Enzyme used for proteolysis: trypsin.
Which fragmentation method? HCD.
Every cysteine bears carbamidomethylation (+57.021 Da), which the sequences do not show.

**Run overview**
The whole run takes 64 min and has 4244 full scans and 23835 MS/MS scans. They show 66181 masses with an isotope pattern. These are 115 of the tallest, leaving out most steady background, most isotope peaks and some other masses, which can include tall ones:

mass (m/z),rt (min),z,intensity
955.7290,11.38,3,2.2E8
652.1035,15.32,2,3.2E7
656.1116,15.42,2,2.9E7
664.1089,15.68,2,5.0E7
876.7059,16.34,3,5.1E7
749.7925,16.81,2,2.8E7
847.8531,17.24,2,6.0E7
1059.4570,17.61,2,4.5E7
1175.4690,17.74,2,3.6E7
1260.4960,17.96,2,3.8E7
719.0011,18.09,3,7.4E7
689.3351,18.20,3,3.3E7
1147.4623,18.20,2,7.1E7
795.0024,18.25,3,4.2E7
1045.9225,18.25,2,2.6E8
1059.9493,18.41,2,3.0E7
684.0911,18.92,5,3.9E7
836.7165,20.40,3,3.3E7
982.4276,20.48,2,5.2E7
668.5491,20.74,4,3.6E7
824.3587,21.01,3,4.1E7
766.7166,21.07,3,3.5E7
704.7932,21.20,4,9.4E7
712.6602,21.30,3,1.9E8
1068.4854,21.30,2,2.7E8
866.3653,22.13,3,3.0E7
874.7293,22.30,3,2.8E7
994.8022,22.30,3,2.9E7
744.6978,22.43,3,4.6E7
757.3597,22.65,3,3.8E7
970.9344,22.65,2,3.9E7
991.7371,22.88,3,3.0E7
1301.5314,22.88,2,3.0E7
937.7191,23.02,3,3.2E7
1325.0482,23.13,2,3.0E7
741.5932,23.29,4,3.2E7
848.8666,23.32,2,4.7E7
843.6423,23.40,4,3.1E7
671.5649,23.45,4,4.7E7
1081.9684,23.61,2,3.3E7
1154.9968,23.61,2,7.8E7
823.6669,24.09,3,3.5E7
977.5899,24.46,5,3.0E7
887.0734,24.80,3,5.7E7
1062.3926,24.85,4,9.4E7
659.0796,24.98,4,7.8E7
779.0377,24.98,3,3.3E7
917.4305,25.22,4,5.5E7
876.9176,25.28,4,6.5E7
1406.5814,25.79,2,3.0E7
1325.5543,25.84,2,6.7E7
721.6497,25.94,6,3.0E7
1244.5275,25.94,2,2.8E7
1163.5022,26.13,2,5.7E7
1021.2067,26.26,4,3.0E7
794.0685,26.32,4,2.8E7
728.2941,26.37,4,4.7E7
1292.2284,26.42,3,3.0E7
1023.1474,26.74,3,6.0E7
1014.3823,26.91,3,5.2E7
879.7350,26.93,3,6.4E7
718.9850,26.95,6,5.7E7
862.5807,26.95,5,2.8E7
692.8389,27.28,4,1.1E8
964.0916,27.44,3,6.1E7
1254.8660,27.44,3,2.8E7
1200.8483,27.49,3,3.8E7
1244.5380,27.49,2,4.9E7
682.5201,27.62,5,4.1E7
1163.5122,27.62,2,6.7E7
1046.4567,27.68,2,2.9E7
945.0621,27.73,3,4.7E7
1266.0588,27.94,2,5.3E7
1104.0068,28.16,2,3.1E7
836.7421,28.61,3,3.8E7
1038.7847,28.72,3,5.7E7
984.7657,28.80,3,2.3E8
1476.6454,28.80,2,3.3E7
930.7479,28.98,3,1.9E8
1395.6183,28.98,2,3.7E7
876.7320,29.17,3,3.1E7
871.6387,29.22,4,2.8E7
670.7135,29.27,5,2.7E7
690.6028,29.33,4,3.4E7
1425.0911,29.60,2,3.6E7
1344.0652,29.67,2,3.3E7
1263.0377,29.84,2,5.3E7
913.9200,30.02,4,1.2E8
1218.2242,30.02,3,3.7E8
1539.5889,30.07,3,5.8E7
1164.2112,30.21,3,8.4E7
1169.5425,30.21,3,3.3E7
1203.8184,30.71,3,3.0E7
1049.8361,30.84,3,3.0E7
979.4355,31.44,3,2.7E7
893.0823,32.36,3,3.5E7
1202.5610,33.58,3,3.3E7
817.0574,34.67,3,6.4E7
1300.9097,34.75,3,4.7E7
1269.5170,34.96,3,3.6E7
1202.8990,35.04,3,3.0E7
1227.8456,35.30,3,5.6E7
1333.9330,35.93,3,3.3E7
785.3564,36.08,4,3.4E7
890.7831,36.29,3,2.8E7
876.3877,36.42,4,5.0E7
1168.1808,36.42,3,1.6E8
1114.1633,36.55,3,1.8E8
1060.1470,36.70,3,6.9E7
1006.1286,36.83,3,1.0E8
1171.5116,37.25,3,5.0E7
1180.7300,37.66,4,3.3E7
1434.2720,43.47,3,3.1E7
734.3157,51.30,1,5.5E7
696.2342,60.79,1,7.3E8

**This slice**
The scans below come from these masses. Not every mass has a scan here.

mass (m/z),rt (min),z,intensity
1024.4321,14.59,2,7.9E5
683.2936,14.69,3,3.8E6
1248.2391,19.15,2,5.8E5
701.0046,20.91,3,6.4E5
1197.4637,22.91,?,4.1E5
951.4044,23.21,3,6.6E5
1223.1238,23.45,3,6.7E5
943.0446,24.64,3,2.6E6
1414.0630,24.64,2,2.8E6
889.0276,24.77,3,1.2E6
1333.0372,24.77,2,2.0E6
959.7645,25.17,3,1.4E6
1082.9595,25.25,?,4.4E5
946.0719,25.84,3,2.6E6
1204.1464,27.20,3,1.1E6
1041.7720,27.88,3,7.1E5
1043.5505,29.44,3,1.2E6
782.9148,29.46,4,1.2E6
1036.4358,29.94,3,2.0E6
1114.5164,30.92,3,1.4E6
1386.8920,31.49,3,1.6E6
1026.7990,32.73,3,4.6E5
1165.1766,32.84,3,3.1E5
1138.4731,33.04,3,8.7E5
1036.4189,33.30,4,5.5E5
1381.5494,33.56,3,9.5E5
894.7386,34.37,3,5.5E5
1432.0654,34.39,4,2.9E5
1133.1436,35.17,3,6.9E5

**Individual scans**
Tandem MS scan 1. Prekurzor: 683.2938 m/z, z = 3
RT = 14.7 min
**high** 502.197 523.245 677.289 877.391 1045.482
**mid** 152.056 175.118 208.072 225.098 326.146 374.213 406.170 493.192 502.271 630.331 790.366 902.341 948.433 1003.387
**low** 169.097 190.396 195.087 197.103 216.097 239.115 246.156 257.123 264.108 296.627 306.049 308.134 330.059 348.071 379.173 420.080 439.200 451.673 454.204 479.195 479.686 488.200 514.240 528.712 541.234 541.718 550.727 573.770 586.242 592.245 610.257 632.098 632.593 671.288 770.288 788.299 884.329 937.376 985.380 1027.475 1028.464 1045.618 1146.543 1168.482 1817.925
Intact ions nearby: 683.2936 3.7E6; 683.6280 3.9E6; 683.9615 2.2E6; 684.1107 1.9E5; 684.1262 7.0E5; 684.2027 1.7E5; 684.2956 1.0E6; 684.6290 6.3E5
Best hit: SHTAGSSCNTPASCQQQAR (99%)
What each peak is: 175.12: y1 +R, 246.16: y2 +A, 374.21: y3 +Q, 502.27: y4 +Q, 630.33: y5 +Q, 790.37: y6 +C, 877.39: y7 +S, 439.20: y7^2, 948.43: y8 +A, 1045.48: y9 +P, 523.25: y9^2, 573.77: y10^2 +T, 225.10: b2 +SH, 326.15: b3 +T, 454.20: b5 +AG, 541.23: b6 +S, 788.30: b8 +SC, 902.34: b9 +N, 451.67: b9^2, 1003.39: b10 +T, 502.20: b10^2, 550.73: b11^2 +P, 586.24: b12^2 +A, 937.38: b18^2, 1027.48: y9-H2O, 1028.46: y9-NH3, 514.24: y9-H2O^2, 308.13: b3-H2O, 379.17: b4-H2O, 610.26: b7-H2O, 770.29: b8-H2O, 884.33: b9-H2O, 985.38: b10-H2O, 493.19: b10-H2O^2, 541.72: b11-H2O^2, 197.10: a2, 677.29: prec-H2O^3, 169.10: int PA, 216.10: int NT, 239.12: int HT, 257.12: int QQ

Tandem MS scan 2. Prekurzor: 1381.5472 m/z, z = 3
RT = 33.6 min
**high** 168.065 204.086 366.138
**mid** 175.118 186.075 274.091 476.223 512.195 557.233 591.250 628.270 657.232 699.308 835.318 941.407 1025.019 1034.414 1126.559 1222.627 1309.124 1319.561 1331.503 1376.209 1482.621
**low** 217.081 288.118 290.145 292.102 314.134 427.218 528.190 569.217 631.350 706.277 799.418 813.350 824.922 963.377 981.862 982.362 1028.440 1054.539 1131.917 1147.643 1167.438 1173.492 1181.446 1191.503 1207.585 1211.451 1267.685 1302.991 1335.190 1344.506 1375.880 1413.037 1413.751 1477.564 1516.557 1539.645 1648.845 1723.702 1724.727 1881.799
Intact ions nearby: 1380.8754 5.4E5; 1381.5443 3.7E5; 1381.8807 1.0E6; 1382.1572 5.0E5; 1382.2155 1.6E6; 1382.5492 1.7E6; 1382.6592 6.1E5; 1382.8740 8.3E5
Best hit: (ac)-VDYHAANQSYQYGPSSAGNGAGGGGSMGDYM(ox)AQEDDWDR (99%)
What each peak is: 175.12: y1 +R, 290.15: y2 +D, 476.22: y3 +W, 591.25: y4 +D, 706.28: y5 +D, 835.32: y6 +E, 963.38: y7 +Q, 1034.41: y8 +A, 1181.45: y9 +M(ox), 1344.51: y10 +Y, 1516.56: y12 +GD, 981.86: y18^2, 557.23: b4, 628.27: b5 +A, 699.31: b6 +A, 813.35: b7 +N, 941.41: b8 +Q, 1028.44: b9 +S, 1191.50: b10 +Y, 1319.56: b11 +Q, 1482.62: b12 +Y, 1539.65: b13 +G, 1881.80: b17, 1173.49: b10-H2O, 1375.88: prec-NH3^3, 982.36: y18^2 iso1, 1376.21: prec-NH3^3 iso1

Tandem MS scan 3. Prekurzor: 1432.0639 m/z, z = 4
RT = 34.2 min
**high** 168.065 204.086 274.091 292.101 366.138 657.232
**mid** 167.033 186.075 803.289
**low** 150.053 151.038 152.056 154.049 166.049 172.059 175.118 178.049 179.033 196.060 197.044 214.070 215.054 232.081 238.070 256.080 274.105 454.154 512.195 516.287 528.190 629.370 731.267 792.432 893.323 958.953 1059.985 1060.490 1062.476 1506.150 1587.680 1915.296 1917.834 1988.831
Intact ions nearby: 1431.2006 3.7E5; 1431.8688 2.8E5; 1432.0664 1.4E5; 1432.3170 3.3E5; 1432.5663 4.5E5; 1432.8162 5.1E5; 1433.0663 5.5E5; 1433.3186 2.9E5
Best hit: unknown

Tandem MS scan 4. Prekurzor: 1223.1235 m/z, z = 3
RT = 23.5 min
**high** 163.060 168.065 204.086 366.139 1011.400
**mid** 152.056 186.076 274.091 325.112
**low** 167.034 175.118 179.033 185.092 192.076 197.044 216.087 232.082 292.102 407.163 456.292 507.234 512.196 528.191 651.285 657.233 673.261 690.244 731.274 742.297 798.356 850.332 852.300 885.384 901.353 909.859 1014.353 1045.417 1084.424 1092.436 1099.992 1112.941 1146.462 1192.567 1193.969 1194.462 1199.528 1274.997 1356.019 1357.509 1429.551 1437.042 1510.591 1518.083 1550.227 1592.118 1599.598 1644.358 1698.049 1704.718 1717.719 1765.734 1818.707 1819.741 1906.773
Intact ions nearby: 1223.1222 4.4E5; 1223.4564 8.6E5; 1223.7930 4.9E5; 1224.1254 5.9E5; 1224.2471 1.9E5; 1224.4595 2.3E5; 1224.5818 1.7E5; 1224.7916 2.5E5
Best hit: DPCSNVTCSFGSTCAR, glycosylated (about 1849 Da of glycan, composition uncertain) (90%)
What each peak is: 175.12: y1 +R, 507.23: y4 +TCA, 651.29: y6 +GS, 798.36: y7 +F, 885.38: y8 +S, 1045.42: y9 +C, 1146.46: y10 +T, 673.26: b6, 185.09: a2, 168.07: HexNAc-2H2O oxonium, 186.08: HexNAc-H2O oxonium, 204.09: HexNAc oxonium, 366.14: HexHexNAc oxonium, 512.20: HexHexNAcFuc oxonium, 528.19: Hex2HexNAc oxonium, 742.30: Y2^3, 850.33: Y4^3, 909.86: Y0^2, 1011.40: Y1^2, 1084.42: Y1+Fuc^2, 1112.94: Y2^2, 1193.97: Y3^2, 1275.00: Y4^2, 1356.02: Y5^2, 1818.71: Y0, 1194.46: Y3^2 iso1

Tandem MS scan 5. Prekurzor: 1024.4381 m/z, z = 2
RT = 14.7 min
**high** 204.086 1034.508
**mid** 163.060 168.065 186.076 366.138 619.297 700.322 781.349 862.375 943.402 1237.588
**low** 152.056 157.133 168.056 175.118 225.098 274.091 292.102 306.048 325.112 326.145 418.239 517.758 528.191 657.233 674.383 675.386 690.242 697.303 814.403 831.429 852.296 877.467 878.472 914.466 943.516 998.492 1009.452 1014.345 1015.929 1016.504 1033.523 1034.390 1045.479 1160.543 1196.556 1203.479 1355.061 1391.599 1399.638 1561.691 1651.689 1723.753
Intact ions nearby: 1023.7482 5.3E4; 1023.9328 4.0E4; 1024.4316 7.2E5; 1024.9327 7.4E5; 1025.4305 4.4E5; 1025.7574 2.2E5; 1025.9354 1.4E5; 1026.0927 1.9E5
Same neutral mass as scan 1, in a different charge state and at about the same time. Recurring here: that scan's b2, b3, y1 and y9.
Best hit: SHTAGSSCNTPASCQQQAR (60%); alternatively anything else (40%)
What each peak is: 175.12: y1 +R, 1045.48: y9, 1651.69: y15, 225.10: b2 +SH, 326.15: b3 +T, 1015.93: prec-NH3^2

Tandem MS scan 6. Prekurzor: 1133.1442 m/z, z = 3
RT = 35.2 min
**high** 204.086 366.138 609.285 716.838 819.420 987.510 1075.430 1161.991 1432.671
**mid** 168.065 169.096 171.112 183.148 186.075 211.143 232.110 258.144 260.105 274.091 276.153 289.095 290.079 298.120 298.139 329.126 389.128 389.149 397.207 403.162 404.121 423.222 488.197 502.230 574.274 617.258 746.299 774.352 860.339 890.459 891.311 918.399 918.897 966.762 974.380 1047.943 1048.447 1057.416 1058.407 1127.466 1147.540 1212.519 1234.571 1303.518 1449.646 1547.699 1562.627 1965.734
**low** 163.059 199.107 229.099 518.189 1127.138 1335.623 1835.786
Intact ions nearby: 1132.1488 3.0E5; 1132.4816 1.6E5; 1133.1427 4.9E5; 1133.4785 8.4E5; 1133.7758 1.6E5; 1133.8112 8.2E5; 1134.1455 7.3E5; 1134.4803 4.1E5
Best hit: VCELDENNTPMCVCQDPTSCPAPIGEFEK (99%)
What each peak is: 276.15: y2 +EK, 423.22: y3 +F, 609.29: y5 +GE, 819.42: y7 +PI, 890.46: y8 +A, 987.51: y9 +P, 1147.54: y10 +C, 574.27: y10^2, 1234.57: y11 +S, 1335.62: y12 +T, 1432.67: y13 +P, 716.84: y13^2, 1547.70: y14 +D, 774.35: y14^2, 1835.79: y16 +CQ, 918.40: y16^2, 1047.94: y18^2 +CV, 1161.99: y20^2 +PM, 1212.52: y21^2 +T, 260.11: b2 +VC, 389.15: b3 +E, 502.23: b4 +L, 617.26: b5 +D, 746.30: b6 +E, 860.34: b7 +N, 974.38: b8 +N, 1075.43: b9 +T, 1303.52: b11 +PM, 1562.63: b13 +CV, 1965.73: b16 +CQD, 258.14: y2-H2O, 1057.42: b9-H2O, 1058.41: b9-NH3, 232.11: a2, 1127.14: prec-H2O^3, 1127.47: prec-NH3^3, 169.10: int PA, 171.11: int IG, 183.15: int PI-CO, 199.11: int TP, 211.14: int PI, 229.10: int PM, 289.10: int CQ, 290.08: int CE, 329.13: int CPA, 389.13: int PMC, 397.21: int PIGE, 403.16: int CEL, 404.12: int CQD, 488.20: int PMCV, 518.19: int CELD, 918.90: y16^2 iso1, 1048.45: y18^2 iso1

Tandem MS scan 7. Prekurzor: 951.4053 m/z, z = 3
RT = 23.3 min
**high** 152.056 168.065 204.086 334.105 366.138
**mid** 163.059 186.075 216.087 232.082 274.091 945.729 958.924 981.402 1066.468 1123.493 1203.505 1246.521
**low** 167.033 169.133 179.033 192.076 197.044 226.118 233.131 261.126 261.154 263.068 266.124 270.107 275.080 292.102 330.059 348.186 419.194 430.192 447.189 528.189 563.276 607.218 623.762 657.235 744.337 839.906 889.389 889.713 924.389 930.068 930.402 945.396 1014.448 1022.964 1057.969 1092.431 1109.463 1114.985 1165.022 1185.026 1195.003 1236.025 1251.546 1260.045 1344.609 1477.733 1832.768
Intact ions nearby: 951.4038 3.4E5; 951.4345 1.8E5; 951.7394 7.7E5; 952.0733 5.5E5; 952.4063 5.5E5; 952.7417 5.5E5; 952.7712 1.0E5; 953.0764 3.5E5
Best hit: ADM(ox)LCNSQSNDILQHQGSNCGGTSNK (99%)
What each peak is: 261.15: y2 +NK, 348.19: y3 +S, 563.28: y6 +GGT, 981.40: y10, 1109.46: y11 +Q, 1246.52: y12 +H, 623.76: y12^2, 744.34: y14^2 +LQ, 958.92: y18^2, 1066.47: y20^2 +SQ, 1123.49: y21^2 +N, 1203.51: y22^2 +C, 1260.05: y23^2 +L, 334.11: b3 +ADM(ox), 447.19: b4 +L, 607.22: b5 +C, 1092.43: y11-NH3, 1014.45: y19-NH3^2, 1114.99: y21-NH3^2, 1195.00: y22-NH3^2, 1251.55: y23-NH3^2, 270.11: b3-CH4SO, 419.19: a4, 930.07: prec-CH4SO^3, 945.40: prec-H2O^3, 945.73: prec-NH3^3, 275.08: int CGG, 430.19: int SNDI, 930.40: prec-CH4SO^3 iso1

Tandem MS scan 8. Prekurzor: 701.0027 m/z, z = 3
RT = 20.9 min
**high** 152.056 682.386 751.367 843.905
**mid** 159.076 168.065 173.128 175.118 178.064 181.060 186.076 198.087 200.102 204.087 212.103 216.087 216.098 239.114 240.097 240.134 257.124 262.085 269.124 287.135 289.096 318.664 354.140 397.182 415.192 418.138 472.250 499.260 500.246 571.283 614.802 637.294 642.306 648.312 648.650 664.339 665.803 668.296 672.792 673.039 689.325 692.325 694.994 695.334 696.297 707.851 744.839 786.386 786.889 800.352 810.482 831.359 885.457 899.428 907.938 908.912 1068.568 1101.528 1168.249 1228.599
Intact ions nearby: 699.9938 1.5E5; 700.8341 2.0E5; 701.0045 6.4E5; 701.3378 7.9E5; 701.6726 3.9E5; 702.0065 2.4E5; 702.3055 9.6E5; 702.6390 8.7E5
Best hit: ASQQNASSVCEEKPIPAER (99%)
What each peak is: 175.12: y1 +R, 472.25: y4 +PAE, 682.39: y6 +PI, 810.48: y7 +K, 1068.57: y9 +EE, 1228.60: y10 +C, 614.80: y10^2, 664.34: y11^2 +V, 707.85: y12^2 +S, 751.37: y13^2 +S, 786.89: y14^2 +A, 843.91: y15^2 +N, 907.94: y16^2 +Q, 648.31: y17^3 +Q, 159.08: b2 +AS, 287.14: b3 +Q, 415.19: b4 +Q, 899.43: b17^2, 269.12: b3-H2O, 397.18: b4-H2O, 694.99: prec-H2O^3, 695.33: prec-NH3^3, 198.09: int SQ-H2O, 216.10: int SQ, 257.12: int QQ, 648.65: y17^3 iso1

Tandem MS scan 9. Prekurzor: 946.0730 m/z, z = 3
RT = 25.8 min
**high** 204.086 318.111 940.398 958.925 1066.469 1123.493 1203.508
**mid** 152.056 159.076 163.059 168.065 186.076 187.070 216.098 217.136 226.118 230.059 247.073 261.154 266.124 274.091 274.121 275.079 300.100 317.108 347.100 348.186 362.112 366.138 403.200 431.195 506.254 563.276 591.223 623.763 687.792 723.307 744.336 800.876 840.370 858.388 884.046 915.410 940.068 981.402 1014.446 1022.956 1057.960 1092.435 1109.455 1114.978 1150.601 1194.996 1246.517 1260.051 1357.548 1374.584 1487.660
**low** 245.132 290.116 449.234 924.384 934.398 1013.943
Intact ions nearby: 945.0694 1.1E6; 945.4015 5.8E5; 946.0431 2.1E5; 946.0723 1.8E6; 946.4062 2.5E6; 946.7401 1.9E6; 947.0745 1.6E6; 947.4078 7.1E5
Relative to scan 7, the neutral mass is about 16.00 Da lighter. The peaks in common include scan 7's y12, y12^2, y14^2, y18^2, y20^2, y21^2, y22^2 and y23^2. Moved by the same mass: that scan's b3 to 318.11, b4 to 431.20, b5 to 591.22.
Best hit: ADMLCNSQSNDILQHQGSNCGGTSNK (99%)
What each peak is: 261.15: y2 +NK, 348.19: y3 +S, 449.23: y4 +T, 506.25: y5 +G, 563.28: y6 +G, 723.31: y7 +C, 924.38: y9 +SN, 981.40: y10 +G, 1109.46: y11 +Q, 1246.52: y12 +H, 623.76: y12^2, 1374.58: y13 +Q, 687.79: y13^2, 1487.66: y14 +L, 744.34: y14^2, 800.88: y15^2 +I, 858.39: y16^2 +D, 915.41: y17^2 +N, 958.93: y18^2 +S, 1022.96: y19^2 +Q, 1066.47: y20^2 +S, 1123.49: y21^2 +N, 1203.51: y22^2 +C, 1260.05: y23^2 +L, 840.37: y23^3, 884.05: y24^3 +M, 187.07: b2 +AD, 318.11: b3 +M, 431.20: b4 +L, 591.22: b5 +C, 1092.44: y11-NH3, 1357.55: y13-NH3, 1013.94: y19-H2O^2, 1014.45: y19-NH3^2, 1057.96: y20-NH3^2, 1114.98: y21-NH3^2, 1195.00: y22-NH3^2, 300.10: b3-H2O, 159.08: a2, 290.12: a3, 403.20: a4, 940.07: prec-H2O^3, 940.40: prec-NH3^3, 216.10: int SQ, 217.14: int ML-CO, 245.13: int ML, 247.07: int DM, 266.12: int QH, 274.12: int LC, 275.08: int CN, 317.11: int SND, 362.11: int CNS

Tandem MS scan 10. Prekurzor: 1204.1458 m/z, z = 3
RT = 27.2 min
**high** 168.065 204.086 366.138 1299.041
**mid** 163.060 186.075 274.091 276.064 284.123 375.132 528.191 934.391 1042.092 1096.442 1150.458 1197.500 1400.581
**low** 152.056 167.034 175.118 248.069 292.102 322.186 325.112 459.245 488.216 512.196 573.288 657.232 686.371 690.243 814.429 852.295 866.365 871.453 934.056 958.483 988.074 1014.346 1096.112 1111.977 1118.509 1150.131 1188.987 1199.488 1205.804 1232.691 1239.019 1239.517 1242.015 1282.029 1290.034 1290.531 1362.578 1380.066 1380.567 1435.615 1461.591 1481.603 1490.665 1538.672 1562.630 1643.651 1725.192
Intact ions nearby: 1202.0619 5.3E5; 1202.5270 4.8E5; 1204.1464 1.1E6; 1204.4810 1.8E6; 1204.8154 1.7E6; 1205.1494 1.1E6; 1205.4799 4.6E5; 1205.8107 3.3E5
Best hit: DCVLQCEEQNCSGGALNHFR plus an N-glycan near 1216 Da; its composition is open (90%)
What each peak is: 175.12: y1 +R, 322.19: y2 +F, 459.25: y3 +H, 573.29: y4 +N, 686.37: y5 +L, 814.43: y7 +GA, 871.45: y8 +G, 958.48: y9 +S, 1118.51: y10 +C, 276.06: b2 +DC, 375.13: b3 +V, 488.22: b4 +L, 248.07: a2, 168.07: HexNAc-2H2O oxonium, 186.08: HexNAc-H2O oxonium, 204.09: HexNAc oxonium, 366.14: HexHexNAc oxonium, 528.19: Hex2HexNAc oxonium, 866.37: Y1^3, 934.06: Y2^3, 988.07: Y3^3, 1042.09: Y4^3, 1096.11: Y5^3, 1197.50: Y0^2, 1299.04: Y1^2, 1400.58: Y2^2, 1481.60: Y3^2, 1562.63: Y4^2, 1643.65: Y5^2, 934.39: Y2^3 iso1, 1096.44: Y5^3 iso1

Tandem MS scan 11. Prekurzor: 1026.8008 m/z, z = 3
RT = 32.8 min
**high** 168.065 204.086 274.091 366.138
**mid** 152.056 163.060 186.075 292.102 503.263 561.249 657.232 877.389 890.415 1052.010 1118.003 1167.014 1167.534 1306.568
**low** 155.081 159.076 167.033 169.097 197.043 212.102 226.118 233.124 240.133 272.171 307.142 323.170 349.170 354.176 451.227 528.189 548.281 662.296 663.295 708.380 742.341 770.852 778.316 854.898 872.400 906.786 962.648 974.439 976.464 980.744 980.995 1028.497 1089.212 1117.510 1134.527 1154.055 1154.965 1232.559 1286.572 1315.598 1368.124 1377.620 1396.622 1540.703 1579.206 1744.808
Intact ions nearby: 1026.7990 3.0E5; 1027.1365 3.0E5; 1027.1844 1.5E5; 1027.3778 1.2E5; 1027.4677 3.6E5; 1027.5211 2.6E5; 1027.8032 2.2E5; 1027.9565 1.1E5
Best hit: SAGQGDVMVFVEDPEGNKEEAQVTPDSDK (85%); alternatively anything else (15%)
What each peak is: 349.17: y3 +SDK, 561.25: y5 +PD, 662.30: y6 +T, 872.40: y16^2, 1117.51: y20^2, 1232.56: y22^2 +MV, 1368.12: y25^2 +GDV, 159.08: b2 +SA, 974.44: b10-H2O, 1118.00: y20^2 iso1

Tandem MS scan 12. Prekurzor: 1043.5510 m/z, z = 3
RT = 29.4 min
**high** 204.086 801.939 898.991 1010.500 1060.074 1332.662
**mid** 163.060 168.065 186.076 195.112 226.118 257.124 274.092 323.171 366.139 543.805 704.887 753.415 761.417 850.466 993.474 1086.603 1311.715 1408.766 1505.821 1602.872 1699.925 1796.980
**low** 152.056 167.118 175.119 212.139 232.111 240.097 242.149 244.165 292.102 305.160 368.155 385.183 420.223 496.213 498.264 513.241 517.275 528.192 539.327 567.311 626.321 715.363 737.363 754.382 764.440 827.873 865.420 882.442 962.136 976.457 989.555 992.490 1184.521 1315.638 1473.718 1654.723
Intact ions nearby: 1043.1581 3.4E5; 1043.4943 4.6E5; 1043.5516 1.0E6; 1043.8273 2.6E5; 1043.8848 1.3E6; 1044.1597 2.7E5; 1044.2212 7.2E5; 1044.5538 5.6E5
Best hit: LQQQQQQQPPQPPPPPPQPPQPQPGPLR (99%)
What each peak is: 175.12: y1 +R, 539.33: y5, 764.44: y7 +PQ, 989.56: y9 +PQ, 1086.60: y10 +P, 543.81: y10^2, 1311.72: y12 +PQ, 1408.77: y13 +P, 704.89: y13^2, 1505.82: y14 +P, 753.42: y14^2, 1602.87: y15 +P, 801.94: y15^2, 1699.93: y16 +P, 850.47: y16^2, 1796.98: y17 +P, 898.99: y17^2, 1060.07: y20^2 +PPQ, 242.15: b2 +LQ, 498.26: b4 +QQ, 626.32: b5 +Q, 754.38: b6 +Q, 882.44: b7 +Q, 1010.50: b8 +Q, 1332.66: b11 +PPQ, 737.36: b6-NH3, 865.42: b7-NH3, 992.49: b8-H2O, 993.47: b8-NH3, 1315.64: b11-NH3, 167.12: int PP-CO, 195.11: int PP, 226.12: int QP, 257.12: int QQ, 323.17: int QPP, 385.18: int QQQ, 420.22: int PPQP, 513.24: int QQQQ, 517.28: int PPQPP

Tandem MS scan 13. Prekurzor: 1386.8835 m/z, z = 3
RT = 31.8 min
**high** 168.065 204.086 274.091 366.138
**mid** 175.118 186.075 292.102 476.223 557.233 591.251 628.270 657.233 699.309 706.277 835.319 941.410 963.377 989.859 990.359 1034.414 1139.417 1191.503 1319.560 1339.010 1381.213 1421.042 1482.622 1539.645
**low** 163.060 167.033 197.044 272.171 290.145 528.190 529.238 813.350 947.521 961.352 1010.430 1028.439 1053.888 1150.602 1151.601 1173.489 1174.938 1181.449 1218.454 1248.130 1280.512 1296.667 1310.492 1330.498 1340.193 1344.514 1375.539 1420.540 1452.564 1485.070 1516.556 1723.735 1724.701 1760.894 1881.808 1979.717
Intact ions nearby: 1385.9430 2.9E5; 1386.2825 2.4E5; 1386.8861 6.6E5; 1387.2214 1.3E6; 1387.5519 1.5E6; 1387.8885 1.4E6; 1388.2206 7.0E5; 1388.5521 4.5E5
Relative to scan 2, the neutral mass is about 16.01 Da heavier. Recurring here: scan 2's y4, y5, y6, y7, y8, y9, y10 and y12. Moved by the same mass, divided by the ion's charge: scan 2's y18^2 to 989.86.
Best hit: (ac)-VDYHAANQSYQYGPSSAGNGAGGGGSM(ox)GDYM(ox)AQEDDWDR (99%)
What each peak is: 175.12: y1 +R, 290.15: y2 +D, 476.22: y3 +W, 591.25: y4 +D, 706.28: y5 +D, 835.32: y6 +E, 963.38: y7 +Q, 1034.41: y8 +A, 1181.45: y9 +M(ox), 1344.51: y10 +Y, 1516.56: y12 +GD, 961.35: y17^2, 989.86: y18^2 +G, 1053.89: y20^2 +GA, 1139.42: y22^2 +GN, 1174.94: y23^2 +A, 1218.45: y24^2 +S, 1310.49: y26^2 +PS, 1339.01: y27^2 +G, 1420.54: y28^2 +Y, 557.23: b4, 628.27: b5 +A, 699.31: b6 +A, 813.35: b7 +N, 941.41: b8 +Q, 1028.44: b9 +S, 1191.50: b10 +Y, 1319.56: b11 +Q, 1482.62: b12 +Y, 1539.65: b13 +G, 1723.74: b15 +PS, 1881.81: b17 +SA, 1280.51: y10-CH4SO, 1452.56: y12-CH4SO, 1330.50: y27-NH3^2, 1010.43: b9-H2O, 1173.49: b10-H2O, 529.24: a4, 1381.21: prec-NH3^3, 990.36: y18^2 iso1, 1421.04: y28^2 iso1

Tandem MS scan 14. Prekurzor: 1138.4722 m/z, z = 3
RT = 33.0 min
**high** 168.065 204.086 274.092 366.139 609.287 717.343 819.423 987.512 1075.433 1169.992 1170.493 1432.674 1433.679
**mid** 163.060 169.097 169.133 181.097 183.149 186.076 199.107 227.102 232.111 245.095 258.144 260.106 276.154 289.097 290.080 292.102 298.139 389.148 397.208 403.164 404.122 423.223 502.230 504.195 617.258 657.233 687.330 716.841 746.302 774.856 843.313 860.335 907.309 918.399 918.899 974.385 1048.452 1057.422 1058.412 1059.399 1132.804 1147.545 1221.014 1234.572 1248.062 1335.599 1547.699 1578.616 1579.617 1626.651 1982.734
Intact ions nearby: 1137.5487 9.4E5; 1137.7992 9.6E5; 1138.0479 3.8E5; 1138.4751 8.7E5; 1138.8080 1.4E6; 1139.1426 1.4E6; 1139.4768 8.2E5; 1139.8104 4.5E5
Against scan 6, the neutral mass is about 15.98 Da heavier. Recurring here: that scan's y7, y9, y10, y11, y13, y13^2, y14 and y16^2. Moved by the same mass, divided by the ion's charge: that scan's b13 to 1578.62, y20^2 to 1169.99.
Best hit: VCELDENNTPM(ox)CVCQDPTSCPAPIGEFEK (99%)
What each peak is: 276.15: y2 +EK, 423.22: y3 +F, 609.29: y5 +GE, 819.42: y7 +PI, 987.51: y9 +PA, 1147.55: y10 +C, 1234.57: y11 +S, 1432.67: y13 +PT, 716.84: y13^2, 1547.70: y14 +D, 918.40: y16^2 +CQ, 1169.99: y20^2, 260.11: b2 +VC, 389.15: b3 +E, 502.23: b4 +L, 617.26: b5 +D, 746.30: b6 +E, 860.34: b7 +N, 974.39: b8 +N, 1075.43: b9 +T, 1578.62: b13, 258.14: y2-H2O, 843.31: b7-NH3, 1057.42: b9-H2O, 1058.41: b9-NH3, 232.11: a2, 1132.80: prec-NH3^3, 169.10: int PA, 181.10: int TP-H2O, 199.11: int TP, 245.10: int PM(ox), 289.10: int CQ, 290.08: int CE, 397.21: int PIGE, 403.16: int CEL, 404.12: int CQD, 504.20: int PM(ox)CV, 717.34: y13^2 iso1, 918.90: y16^2 iso1, 1170.49: y20^2 iso1, 1433.68: y13 iso1, 1579.62: b13 iso1

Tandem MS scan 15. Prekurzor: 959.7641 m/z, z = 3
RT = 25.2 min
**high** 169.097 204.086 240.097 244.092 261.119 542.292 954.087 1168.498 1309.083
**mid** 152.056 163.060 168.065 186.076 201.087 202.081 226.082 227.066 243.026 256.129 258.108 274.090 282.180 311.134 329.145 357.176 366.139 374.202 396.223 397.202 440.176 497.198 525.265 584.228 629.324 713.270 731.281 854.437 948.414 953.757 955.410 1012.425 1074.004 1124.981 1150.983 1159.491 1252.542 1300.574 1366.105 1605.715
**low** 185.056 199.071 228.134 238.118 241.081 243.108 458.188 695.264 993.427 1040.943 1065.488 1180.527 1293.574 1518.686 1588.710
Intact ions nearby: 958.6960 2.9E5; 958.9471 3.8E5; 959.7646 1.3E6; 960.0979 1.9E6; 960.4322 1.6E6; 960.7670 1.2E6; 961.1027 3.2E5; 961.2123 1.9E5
Best hit: EQAEGSEPTSGTEGPEHSVNGPASPALNQ (90%)
What each peak is: 261.12: y2 +NQ, 374.20: y3 +L, 542.29: y5 +PA, 629.32: y6 +S, 854.44: y9 +GPA, 1074.00: y22^2, 258.11: b2 +EQ, 329.15: b3 +A, 458.19: b4 +E, 731.28: b7 +GSE, 955.41: b19^2, 1012.43: b20^2 +N, 1040.94: b21^2 +G, 1124.98: b23^2 +PA, 1168.50: b24^2 +S, 1252.54: b26^2 +PA, 1309.08: b27^2 +L, 1366.11: b28^2 +N, 243.11: y2-H2O, 244.09: y2-NH3, 357.18: y3-NH3, 525.27: y5-NH3, 1065.49: y22-NH3^2, 240.10: b2-H2O, 241.08: b2-NH3, 311.13: b3-H2O, 440.18: b4-H2O, 497.20: b5-H2O, 584.23: b6-H2O, 713.27: b7-H2O, 1159.49: b24-H2O^2, 1300.57: b27-NH3^2, 953.76: prec-H2O^3, 954.09: prec-NH3^3, 169.10: int PA, 201.09: int AE, 228.13: int LN, 238.12: int PAS-H2O, 256.13: int PAS, 282.18: int PAL, 396.22: int PALN

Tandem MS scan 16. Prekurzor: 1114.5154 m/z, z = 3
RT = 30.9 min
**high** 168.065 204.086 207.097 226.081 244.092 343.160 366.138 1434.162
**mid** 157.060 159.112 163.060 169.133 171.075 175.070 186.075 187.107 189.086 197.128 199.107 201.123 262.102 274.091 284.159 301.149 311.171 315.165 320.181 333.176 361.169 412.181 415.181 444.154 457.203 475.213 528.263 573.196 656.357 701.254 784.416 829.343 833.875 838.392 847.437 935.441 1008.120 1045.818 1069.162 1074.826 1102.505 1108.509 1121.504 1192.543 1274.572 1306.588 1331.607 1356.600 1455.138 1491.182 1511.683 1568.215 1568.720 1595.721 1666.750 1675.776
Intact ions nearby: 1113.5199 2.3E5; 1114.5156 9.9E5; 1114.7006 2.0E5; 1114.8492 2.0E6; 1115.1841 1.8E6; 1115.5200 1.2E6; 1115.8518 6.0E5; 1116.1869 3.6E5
Best hit: SSSVNPVLEETHEGEAPGCEEQKPTSEILST (90%)
What each peak is: 207.10: y2 +ST, 320.18: y3 +L, 847.44: y8, 1675.78: y15, 838.39: y15^2, 1434.16: y26^2, 1491.18: y27^2 +N, 175.07: b2 +SS, 262.10: b3 +S, 361.17: b4 +V, 475.21: b5 +N, 784.42: b8 +PVL, 1595.72: b15, 1666.75: b16 +A, 833.88: b16^2, 1455.14: b27^2, 1511.68: b28^2 +I, 1568.22: b29^2 +L, 189.09: y2-H2O, 157.06: b2-H2O, 244.09: b3-H2O, 343.16: b4-H2O, 457.20: b5-H2O, 333.18: a4, 1108.51: prec-H2O^3, 159.11: int SV-CO, 169.13: int PV-CO, 187.11: int SV, 197.13: int PV, 199.11: int PT, 201.12: int LS, 301.15: int SVN, 311.17: int VNP, 415.18: int PTSE, 444.15: int PGCE, 528.26: int PTSEI, 573.20: int PGCEE, 701.25: int PGCEEQ, 1568.72: b29^2 iso1

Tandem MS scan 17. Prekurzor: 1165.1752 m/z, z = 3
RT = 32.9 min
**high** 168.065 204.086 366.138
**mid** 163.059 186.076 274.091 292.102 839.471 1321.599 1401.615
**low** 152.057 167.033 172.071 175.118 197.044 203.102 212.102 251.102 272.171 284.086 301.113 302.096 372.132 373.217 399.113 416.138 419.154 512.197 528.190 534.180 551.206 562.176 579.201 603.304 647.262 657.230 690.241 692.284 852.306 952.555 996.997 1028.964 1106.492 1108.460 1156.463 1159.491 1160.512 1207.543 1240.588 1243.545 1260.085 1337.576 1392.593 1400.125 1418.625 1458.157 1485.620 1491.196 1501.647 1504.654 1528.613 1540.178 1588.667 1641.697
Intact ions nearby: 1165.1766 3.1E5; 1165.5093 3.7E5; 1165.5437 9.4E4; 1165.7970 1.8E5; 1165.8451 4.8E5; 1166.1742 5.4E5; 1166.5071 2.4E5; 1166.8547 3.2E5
Best hit: NGEDYICPNCTILQVQDETHSETADQQEAK (90%)
What each peak is: 603.30: y5, 1106.49: y10, 1243.55: y11 +H, 1588.67: y14 +DET, 1028.96: y18^2, 1321.60: y23^2, 1401.62: y24^2 +C, 1458.16: y25^2 +I, 172.07: b2 +NG, 301.11: b3 +E, 416.14: b4 +D, 579.20: b5 +Y, 692.28: b6 +I, 852.31: b7 +C, 1207.54: y21-NH3^2, 1392.59: y24-H2O^2, 284.09: b3-NH3, 399.11: b4-NH3, 562.18: b5-NH3, 551.21: a5, 1159.49: prec-NH3^3

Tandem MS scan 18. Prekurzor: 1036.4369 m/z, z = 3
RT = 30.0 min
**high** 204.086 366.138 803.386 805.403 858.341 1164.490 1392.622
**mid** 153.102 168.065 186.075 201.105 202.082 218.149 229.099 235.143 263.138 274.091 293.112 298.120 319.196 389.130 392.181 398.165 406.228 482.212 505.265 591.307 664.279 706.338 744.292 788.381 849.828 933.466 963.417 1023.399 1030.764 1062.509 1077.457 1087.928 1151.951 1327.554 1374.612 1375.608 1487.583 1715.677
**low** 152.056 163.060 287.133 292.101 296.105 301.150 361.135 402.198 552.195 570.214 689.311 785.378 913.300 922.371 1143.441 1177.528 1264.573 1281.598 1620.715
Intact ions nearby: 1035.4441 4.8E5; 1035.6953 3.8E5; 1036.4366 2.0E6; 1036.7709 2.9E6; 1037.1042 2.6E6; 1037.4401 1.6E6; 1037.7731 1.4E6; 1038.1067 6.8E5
Best hit: VYELSNVQEDSQPMCYSNCPDGQSTAK (99%)
What each peak is: 218.15: y2 +AK, 319.20: y3 +T, 406.23: y4 +S, 591.31: y6 +GQ, 803.39: y8 +PD, 402.20: y8^2, 963.42: y9 +C, 482.21: y9^2, 1077.46: y10 +N, 1164.49: y11 +S, 1327.55: y12 +Y, 664.28: y12^2, 1487.58: y13 +C, 744.29: y13^2, 1715.68: y15 +PM, 858.34: y15^2, 922.37: y16^2 +Q, 1023.40: y18^2 +DS, 1087.93: y19^2 +E, 1151.95: y20^2 +Q, 263.14: b2 +VY, 392.18: b3 +E, 505.27: b4 +L, 706.34: b6 +SN, 805.40: b7 +V, 933.47: b8 +Q, 1062.51: b9 +E, 1177.53: b10 +D, 1264.57: b11 +S, 1392.62: b12 +Q, 1620.72: b14 +PM, 785.38: y8-H2O, 849.83: y15-NH3^2, 1143.44: y20-NH3^2, 689.31: b6-NH3, 788.38: b7-NH3, 1374.61: b12-H2O, 1375.61: b12-NH3, 235.14: a2, 1030.76: prec-NH3^3, 201.11: int PM-CO, 202.08: int SN, 229.10: int PM, 293.11: int YE, 301.15: int SNV, 389.13: int PMC, 398.17: int PDGQ, 552.20: int PMCY

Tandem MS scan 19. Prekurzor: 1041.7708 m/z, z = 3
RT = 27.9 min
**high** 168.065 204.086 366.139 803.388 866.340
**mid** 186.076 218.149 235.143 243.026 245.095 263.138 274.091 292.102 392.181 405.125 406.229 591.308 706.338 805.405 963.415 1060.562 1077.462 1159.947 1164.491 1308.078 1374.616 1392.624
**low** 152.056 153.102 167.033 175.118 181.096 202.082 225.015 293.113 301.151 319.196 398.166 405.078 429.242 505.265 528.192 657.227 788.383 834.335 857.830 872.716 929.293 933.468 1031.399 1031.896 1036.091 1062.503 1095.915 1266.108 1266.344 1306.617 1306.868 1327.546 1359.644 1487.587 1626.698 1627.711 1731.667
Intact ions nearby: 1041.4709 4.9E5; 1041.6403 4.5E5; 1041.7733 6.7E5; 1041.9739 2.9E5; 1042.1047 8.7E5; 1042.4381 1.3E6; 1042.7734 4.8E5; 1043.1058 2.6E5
Relative to scan 18, this peptide measures about 16.00 Da heavier. The peaks in common include scan 18's y4, y6, y8, y9, y10, y11, y12 and y13. Moved by the same mass, divided by the ion's charge: scan 18's y15 to 1731.67, y15^2 to 866.34, y18^2 to 1031.40, y19^2 to 1095.92, y20^2 to 1159.95.
Best hit: VYELSNVQEDSQPM(ox)CYSNCPDGQSTAK (99%)
What each peak is: 218.15: y2 +AK, 319.20: y3 +T, 406.23: y4 +S, 591.31: y6 +GQ, 803.39: y8 +PD, 963.42: y9 +C, 1077.46: y10 +N, 1164.49: y11 +S, 1327.55: y12 +Y, 1487.59: y13 +C, 1731.67: y15 +PM(ox), 866.34: y15^2, 1031.40: y18^2 +DSQ, 1095.92: y19^2 +E, 1159.95: y20^2 +Q, 263.14: b2 +VY, 392.18: b3 +E, 505.27: b4 +L, 706.34: b6 +SN, 805.41: b7 +V, 933.47: b8 +Q, 1062.50: b9 +E, 1392.62: b12 +DSQ, 834.34: y15-CH4SO^2, 857.83: y15-NH3^2, 788.38: b7-NH3, 1374.62: b12-H2O, 235.14: a2, 1036.09: prec-NH3^3, 202.08: int SN, 245.10: int PM(ox), 293.11: int YE, 301.15: int SNV, 398.17: int PDGQ, 405.13: int PM(ox)C, 1031.90: y18^2 iso1

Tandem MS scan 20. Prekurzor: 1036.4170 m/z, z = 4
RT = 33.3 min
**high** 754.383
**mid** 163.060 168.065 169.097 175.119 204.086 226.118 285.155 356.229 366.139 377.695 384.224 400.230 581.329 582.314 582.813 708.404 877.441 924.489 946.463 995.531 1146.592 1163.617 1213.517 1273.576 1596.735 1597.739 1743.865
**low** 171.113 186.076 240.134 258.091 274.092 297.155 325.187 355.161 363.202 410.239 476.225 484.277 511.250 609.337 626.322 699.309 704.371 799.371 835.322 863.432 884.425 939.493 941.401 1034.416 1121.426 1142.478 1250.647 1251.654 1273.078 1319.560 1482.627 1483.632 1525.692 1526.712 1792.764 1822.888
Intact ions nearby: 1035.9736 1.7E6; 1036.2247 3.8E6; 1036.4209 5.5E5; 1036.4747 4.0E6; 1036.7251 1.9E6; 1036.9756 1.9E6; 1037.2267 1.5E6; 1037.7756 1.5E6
Best hit: (ac)-VDYHAANQSYQYGPSSAGNGAGGGGSMGDYM(ox)AQEDDWDR (40%); alternatively (ac)-VDYHAANQSYQYGPSSAGNGAGGGGSM(ox)GDYMAQEDDWDR (20%); alternatively anything else (40%)
Too few site-determining ions to place the modification firmly.
What each peak is (top candidate): 175.12: y1 +R, 476.23: y3 +WD, 835.32: y6 +EDD, 1034.42: y8 +AQ, 699.31: b6, 1319.56: b11, 1482.63: b12 +Y, 1792.76: b16-H2O, 1483.63: b12 iso1

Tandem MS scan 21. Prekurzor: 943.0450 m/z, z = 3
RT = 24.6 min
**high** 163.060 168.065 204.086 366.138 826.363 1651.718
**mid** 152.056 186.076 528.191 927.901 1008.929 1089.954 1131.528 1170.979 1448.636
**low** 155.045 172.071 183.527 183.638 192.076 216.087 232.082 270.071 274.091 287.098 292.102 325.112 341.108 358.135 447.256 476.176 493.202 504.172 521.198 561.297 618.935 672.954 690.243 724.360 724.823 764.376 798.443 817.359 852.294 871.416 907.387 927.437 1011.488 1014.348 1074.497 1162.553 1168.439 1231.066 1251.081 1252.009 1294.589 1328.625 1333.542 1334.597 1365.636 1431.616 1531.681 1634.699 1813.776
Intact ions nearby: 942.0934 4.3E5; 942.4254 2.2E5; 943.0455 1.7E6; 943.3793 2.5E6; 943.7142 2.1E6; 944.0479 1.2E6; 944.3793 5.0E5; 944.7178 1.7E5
Best hit: NGDAYGFYNNSVK carrying about 1378 Da of N-glycan of unsettled composition (90%)
What each peak is: 447.26: y4, 561.30: y5 +N, 724.36: y6 +Y, 1162.55: y10, 1334.60: y12 +GD, 172.07: b2 +NG, 287.10: b3 +D, 358.14: b4 +A, 521.20: b5 +Y, 155.05: b2-NH3, 270.07: b3-NH3, 341.11: b4-NH3, 504.17: b5-NH3, 493.20: a5, 168.07: HexNAc-2H2O oxonium, 186.08: HexNAc-H2O oxonium, 204.09: HexNAc oxonium, 366.14: HexHexNAc oxonium, 528.19: Hex2HexNAc oxonium, 618.94: Y2^3, 672.95: Y3^3, 724.82: Y0^2, 826.36: Y1^2, 927.90: Y2^2, 1008.93: Y3^2, 1089.95: Y4^2, 1170.98: Y5^2, 1448.64: Y0, 1651.72: Y1

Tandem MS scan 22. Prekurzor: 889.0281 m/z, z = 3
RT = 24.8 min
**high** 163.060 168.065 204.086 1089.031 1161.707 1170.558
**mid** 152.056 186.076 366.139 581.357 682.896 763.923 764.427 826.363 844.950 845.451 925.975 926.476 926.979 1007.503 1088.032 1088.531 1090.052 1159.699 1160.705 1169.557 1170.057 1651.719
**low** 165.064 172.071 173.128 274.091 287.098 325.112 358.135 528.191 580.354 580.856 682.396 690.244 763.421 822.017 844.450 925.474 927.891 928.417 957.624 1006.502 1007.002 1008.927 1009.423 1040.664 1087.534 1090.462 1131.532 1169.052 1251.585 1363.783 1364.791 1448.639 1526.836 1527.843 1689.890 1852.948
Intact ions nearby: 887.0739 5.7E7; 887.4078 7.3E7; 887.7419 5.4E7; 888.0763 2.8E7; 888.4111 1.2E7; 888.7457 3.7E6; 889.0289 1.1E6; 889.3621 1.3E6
Best hit: NGDAYGFYNNSVK carrying about 1216 Da of N-glycan of unsettled composition (90%)
What each peak is: 172.07: b2 +NG, 287.10: b3 +D, 358.14: b4 +A, 168.07: HexNAc-2H2O oxonium, 186.08: HexNAc-H2O oxonium, 204.09: HexNAc oxonium, 366.14: HexHexNAc oxonium, 528.19: Hex2HexNAc oxonium, 826.36: Y1^2, 927.89: Y2^2, 1008.93: Y3^2, 1448.64: Y0, 1651.72: Y1, 1009.42: Y3^2 iso1

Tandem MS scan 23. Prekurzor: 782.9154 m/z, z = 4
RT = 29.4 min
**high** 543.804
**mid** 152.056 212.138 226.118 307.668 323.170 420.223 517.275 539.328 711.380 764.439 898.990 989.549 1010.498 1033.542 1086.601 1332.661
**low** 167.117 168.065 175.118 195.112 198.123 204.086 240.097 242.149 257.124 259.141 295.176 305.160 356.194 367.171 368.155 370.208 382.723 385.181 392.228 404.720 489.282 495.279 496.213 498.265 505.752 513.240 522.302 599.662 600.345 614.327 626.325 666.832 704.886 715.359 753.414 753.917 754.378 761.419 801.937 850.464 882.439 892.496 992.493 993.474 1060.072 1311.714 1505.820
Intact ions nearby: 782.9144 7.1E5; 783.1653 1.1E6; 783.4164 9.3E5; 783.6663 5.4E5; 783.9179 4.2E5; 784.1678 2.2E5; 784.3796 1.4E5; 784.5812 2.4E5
The same neutral mass as scan 12, at another charge and at about the same time. The peaks in common include scan 12's y12, y13^2, y14, y14^2, y15^2, y16^2, y17^2 and y20^2.
Best hit: LQQQQQQQPPQPPPPPPQPPQPQPGPLR (99%)
What each peak is: 175.12: y1 +R, 539.33: y5, 764.44: y7 +PQ, 382.72: y7^2, 892.50: y8 +Q, 989.55: y9 +P, 495.28: y9^2, 1086.60: y10 +P, 543.80: y10^2, 1311.71: y12 +PQ, 704.89: y13^2 +P, 1505.82: y14 +P, 753.41: y14^2, 801.94: y15^2 +P, 850.46: y16^2 +P, 898.99: y17^2 +P, 1060.07: y20^2 +PPQ, 242.15: b2 +LQ, 370.21: b3 +Q, 498.27: b4 +Q, 626.33: b5 +Q, 754.38: b6 +Q, 882.44: b7 +Q, 1010.50: b8 +Q, 1332.66: b11 +PPQ, 522.30: y5-NH3, 992.49: b8-H2O, 993.47: b8-NH3, 167.12: int PP-CO, 195.11: int PP, 198.12: int QP-CO, 226.12: int QP, 257.12: int QQ, 323.17: int QPP, 385.18: int QQQ, 420.22: int PPQP, 513.24: int QQQQ, 517.28: int PPQPP, 614.33: int PPQPPP, 753.92: y14^2 iso1

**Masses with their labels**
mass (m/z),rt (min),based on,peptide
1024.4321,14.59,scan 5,SHTAGSSCNTPASCQQQAR (uncertain)
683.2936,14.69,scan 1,SHTAGSSCNTPASCQQQAR
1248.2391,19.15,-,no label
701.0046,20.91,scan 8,ASQQNASSVCEEKPIPAER
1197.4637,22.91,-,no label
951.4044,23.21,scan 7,ADM(ox)LCNSQSNDILQHQGSNCGGTSNK
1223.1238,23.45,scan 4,"DPCSNVTCSFGSTCAR, glycosylated (about 1849 Da of glycan, composition uncertain)"
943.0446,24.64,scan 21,NGDAYGFYNNSVK plus an N-glycan near 1378 Da; its composition is open
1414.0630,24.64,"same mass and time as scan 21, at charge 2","NGDAYGFYNNSVK with an N-glycan of about 1378 Da, composition not settled"
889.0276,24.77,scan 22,"NGDAYGFYNNSVK, glycosylated (about 1216 Da of glycan, composition uncertain)"
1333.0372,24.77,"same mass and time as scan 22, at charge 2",NGDAYGFYNNSVK plus an N-glycan near 1216 Da; its composition is open
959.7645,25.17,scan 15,EQAEGSEPTSGTEGPEHSVNGPASPALNQ
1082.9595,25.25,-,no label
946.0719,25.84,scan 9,ADMLCNSQSNDILQHQGSNCGGTSNK
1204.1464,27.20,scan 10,DCVLQCEEQNCSGGALNHFR carrying about 1216 Da of N-glycan of unsettled composition
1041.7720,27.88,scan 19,VYELSNVQEDSQPM(ox)CYSNCPDGQSTAK
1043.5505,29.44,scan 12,LQQQQQQQPPQPPPPPPQPPQPQPGPLR
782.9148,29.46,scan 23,LQQQQQQQPPQPPPPPPQPPQPQPGPLR
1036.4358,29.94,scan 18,VYELSNVQEDSQPMCYSNCPDGQSTAK
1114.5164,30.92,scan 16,SSSVNPVLEETHEGEAPGCEEQKPTSEILST
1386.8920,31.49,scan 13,(ac)-VDYHAANQSYQYGPSSAGNGAGGGGSM(ox)GDYM(ox)AQEDDWDR
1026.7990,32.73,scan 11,SAGQGDVMVFVEDPEGNKEEAQVTPDSDK
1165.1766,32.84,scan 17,NGEDYICPNCTILQVQDETHSETADQQEAK
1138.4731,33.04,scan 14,VCELDENNTPM(ox)CVCQDPTSCPAPIGEFEK
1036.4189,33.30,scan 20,(ac)-VDYHAANQSYQYGPSSAGNGAGGGGSMGDYM(ox)AQEDDWDR (only a guess)
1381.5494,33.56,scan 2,(ac)-VDYHAANQSYQYGPSSAGNGAGGGGSMGDYM(ox)AQEDDWDR
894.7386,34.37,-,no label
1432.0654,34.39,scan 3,no label
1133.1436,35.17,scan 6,VCELDENNTPMCVCQDPTSCPAPIGEFEK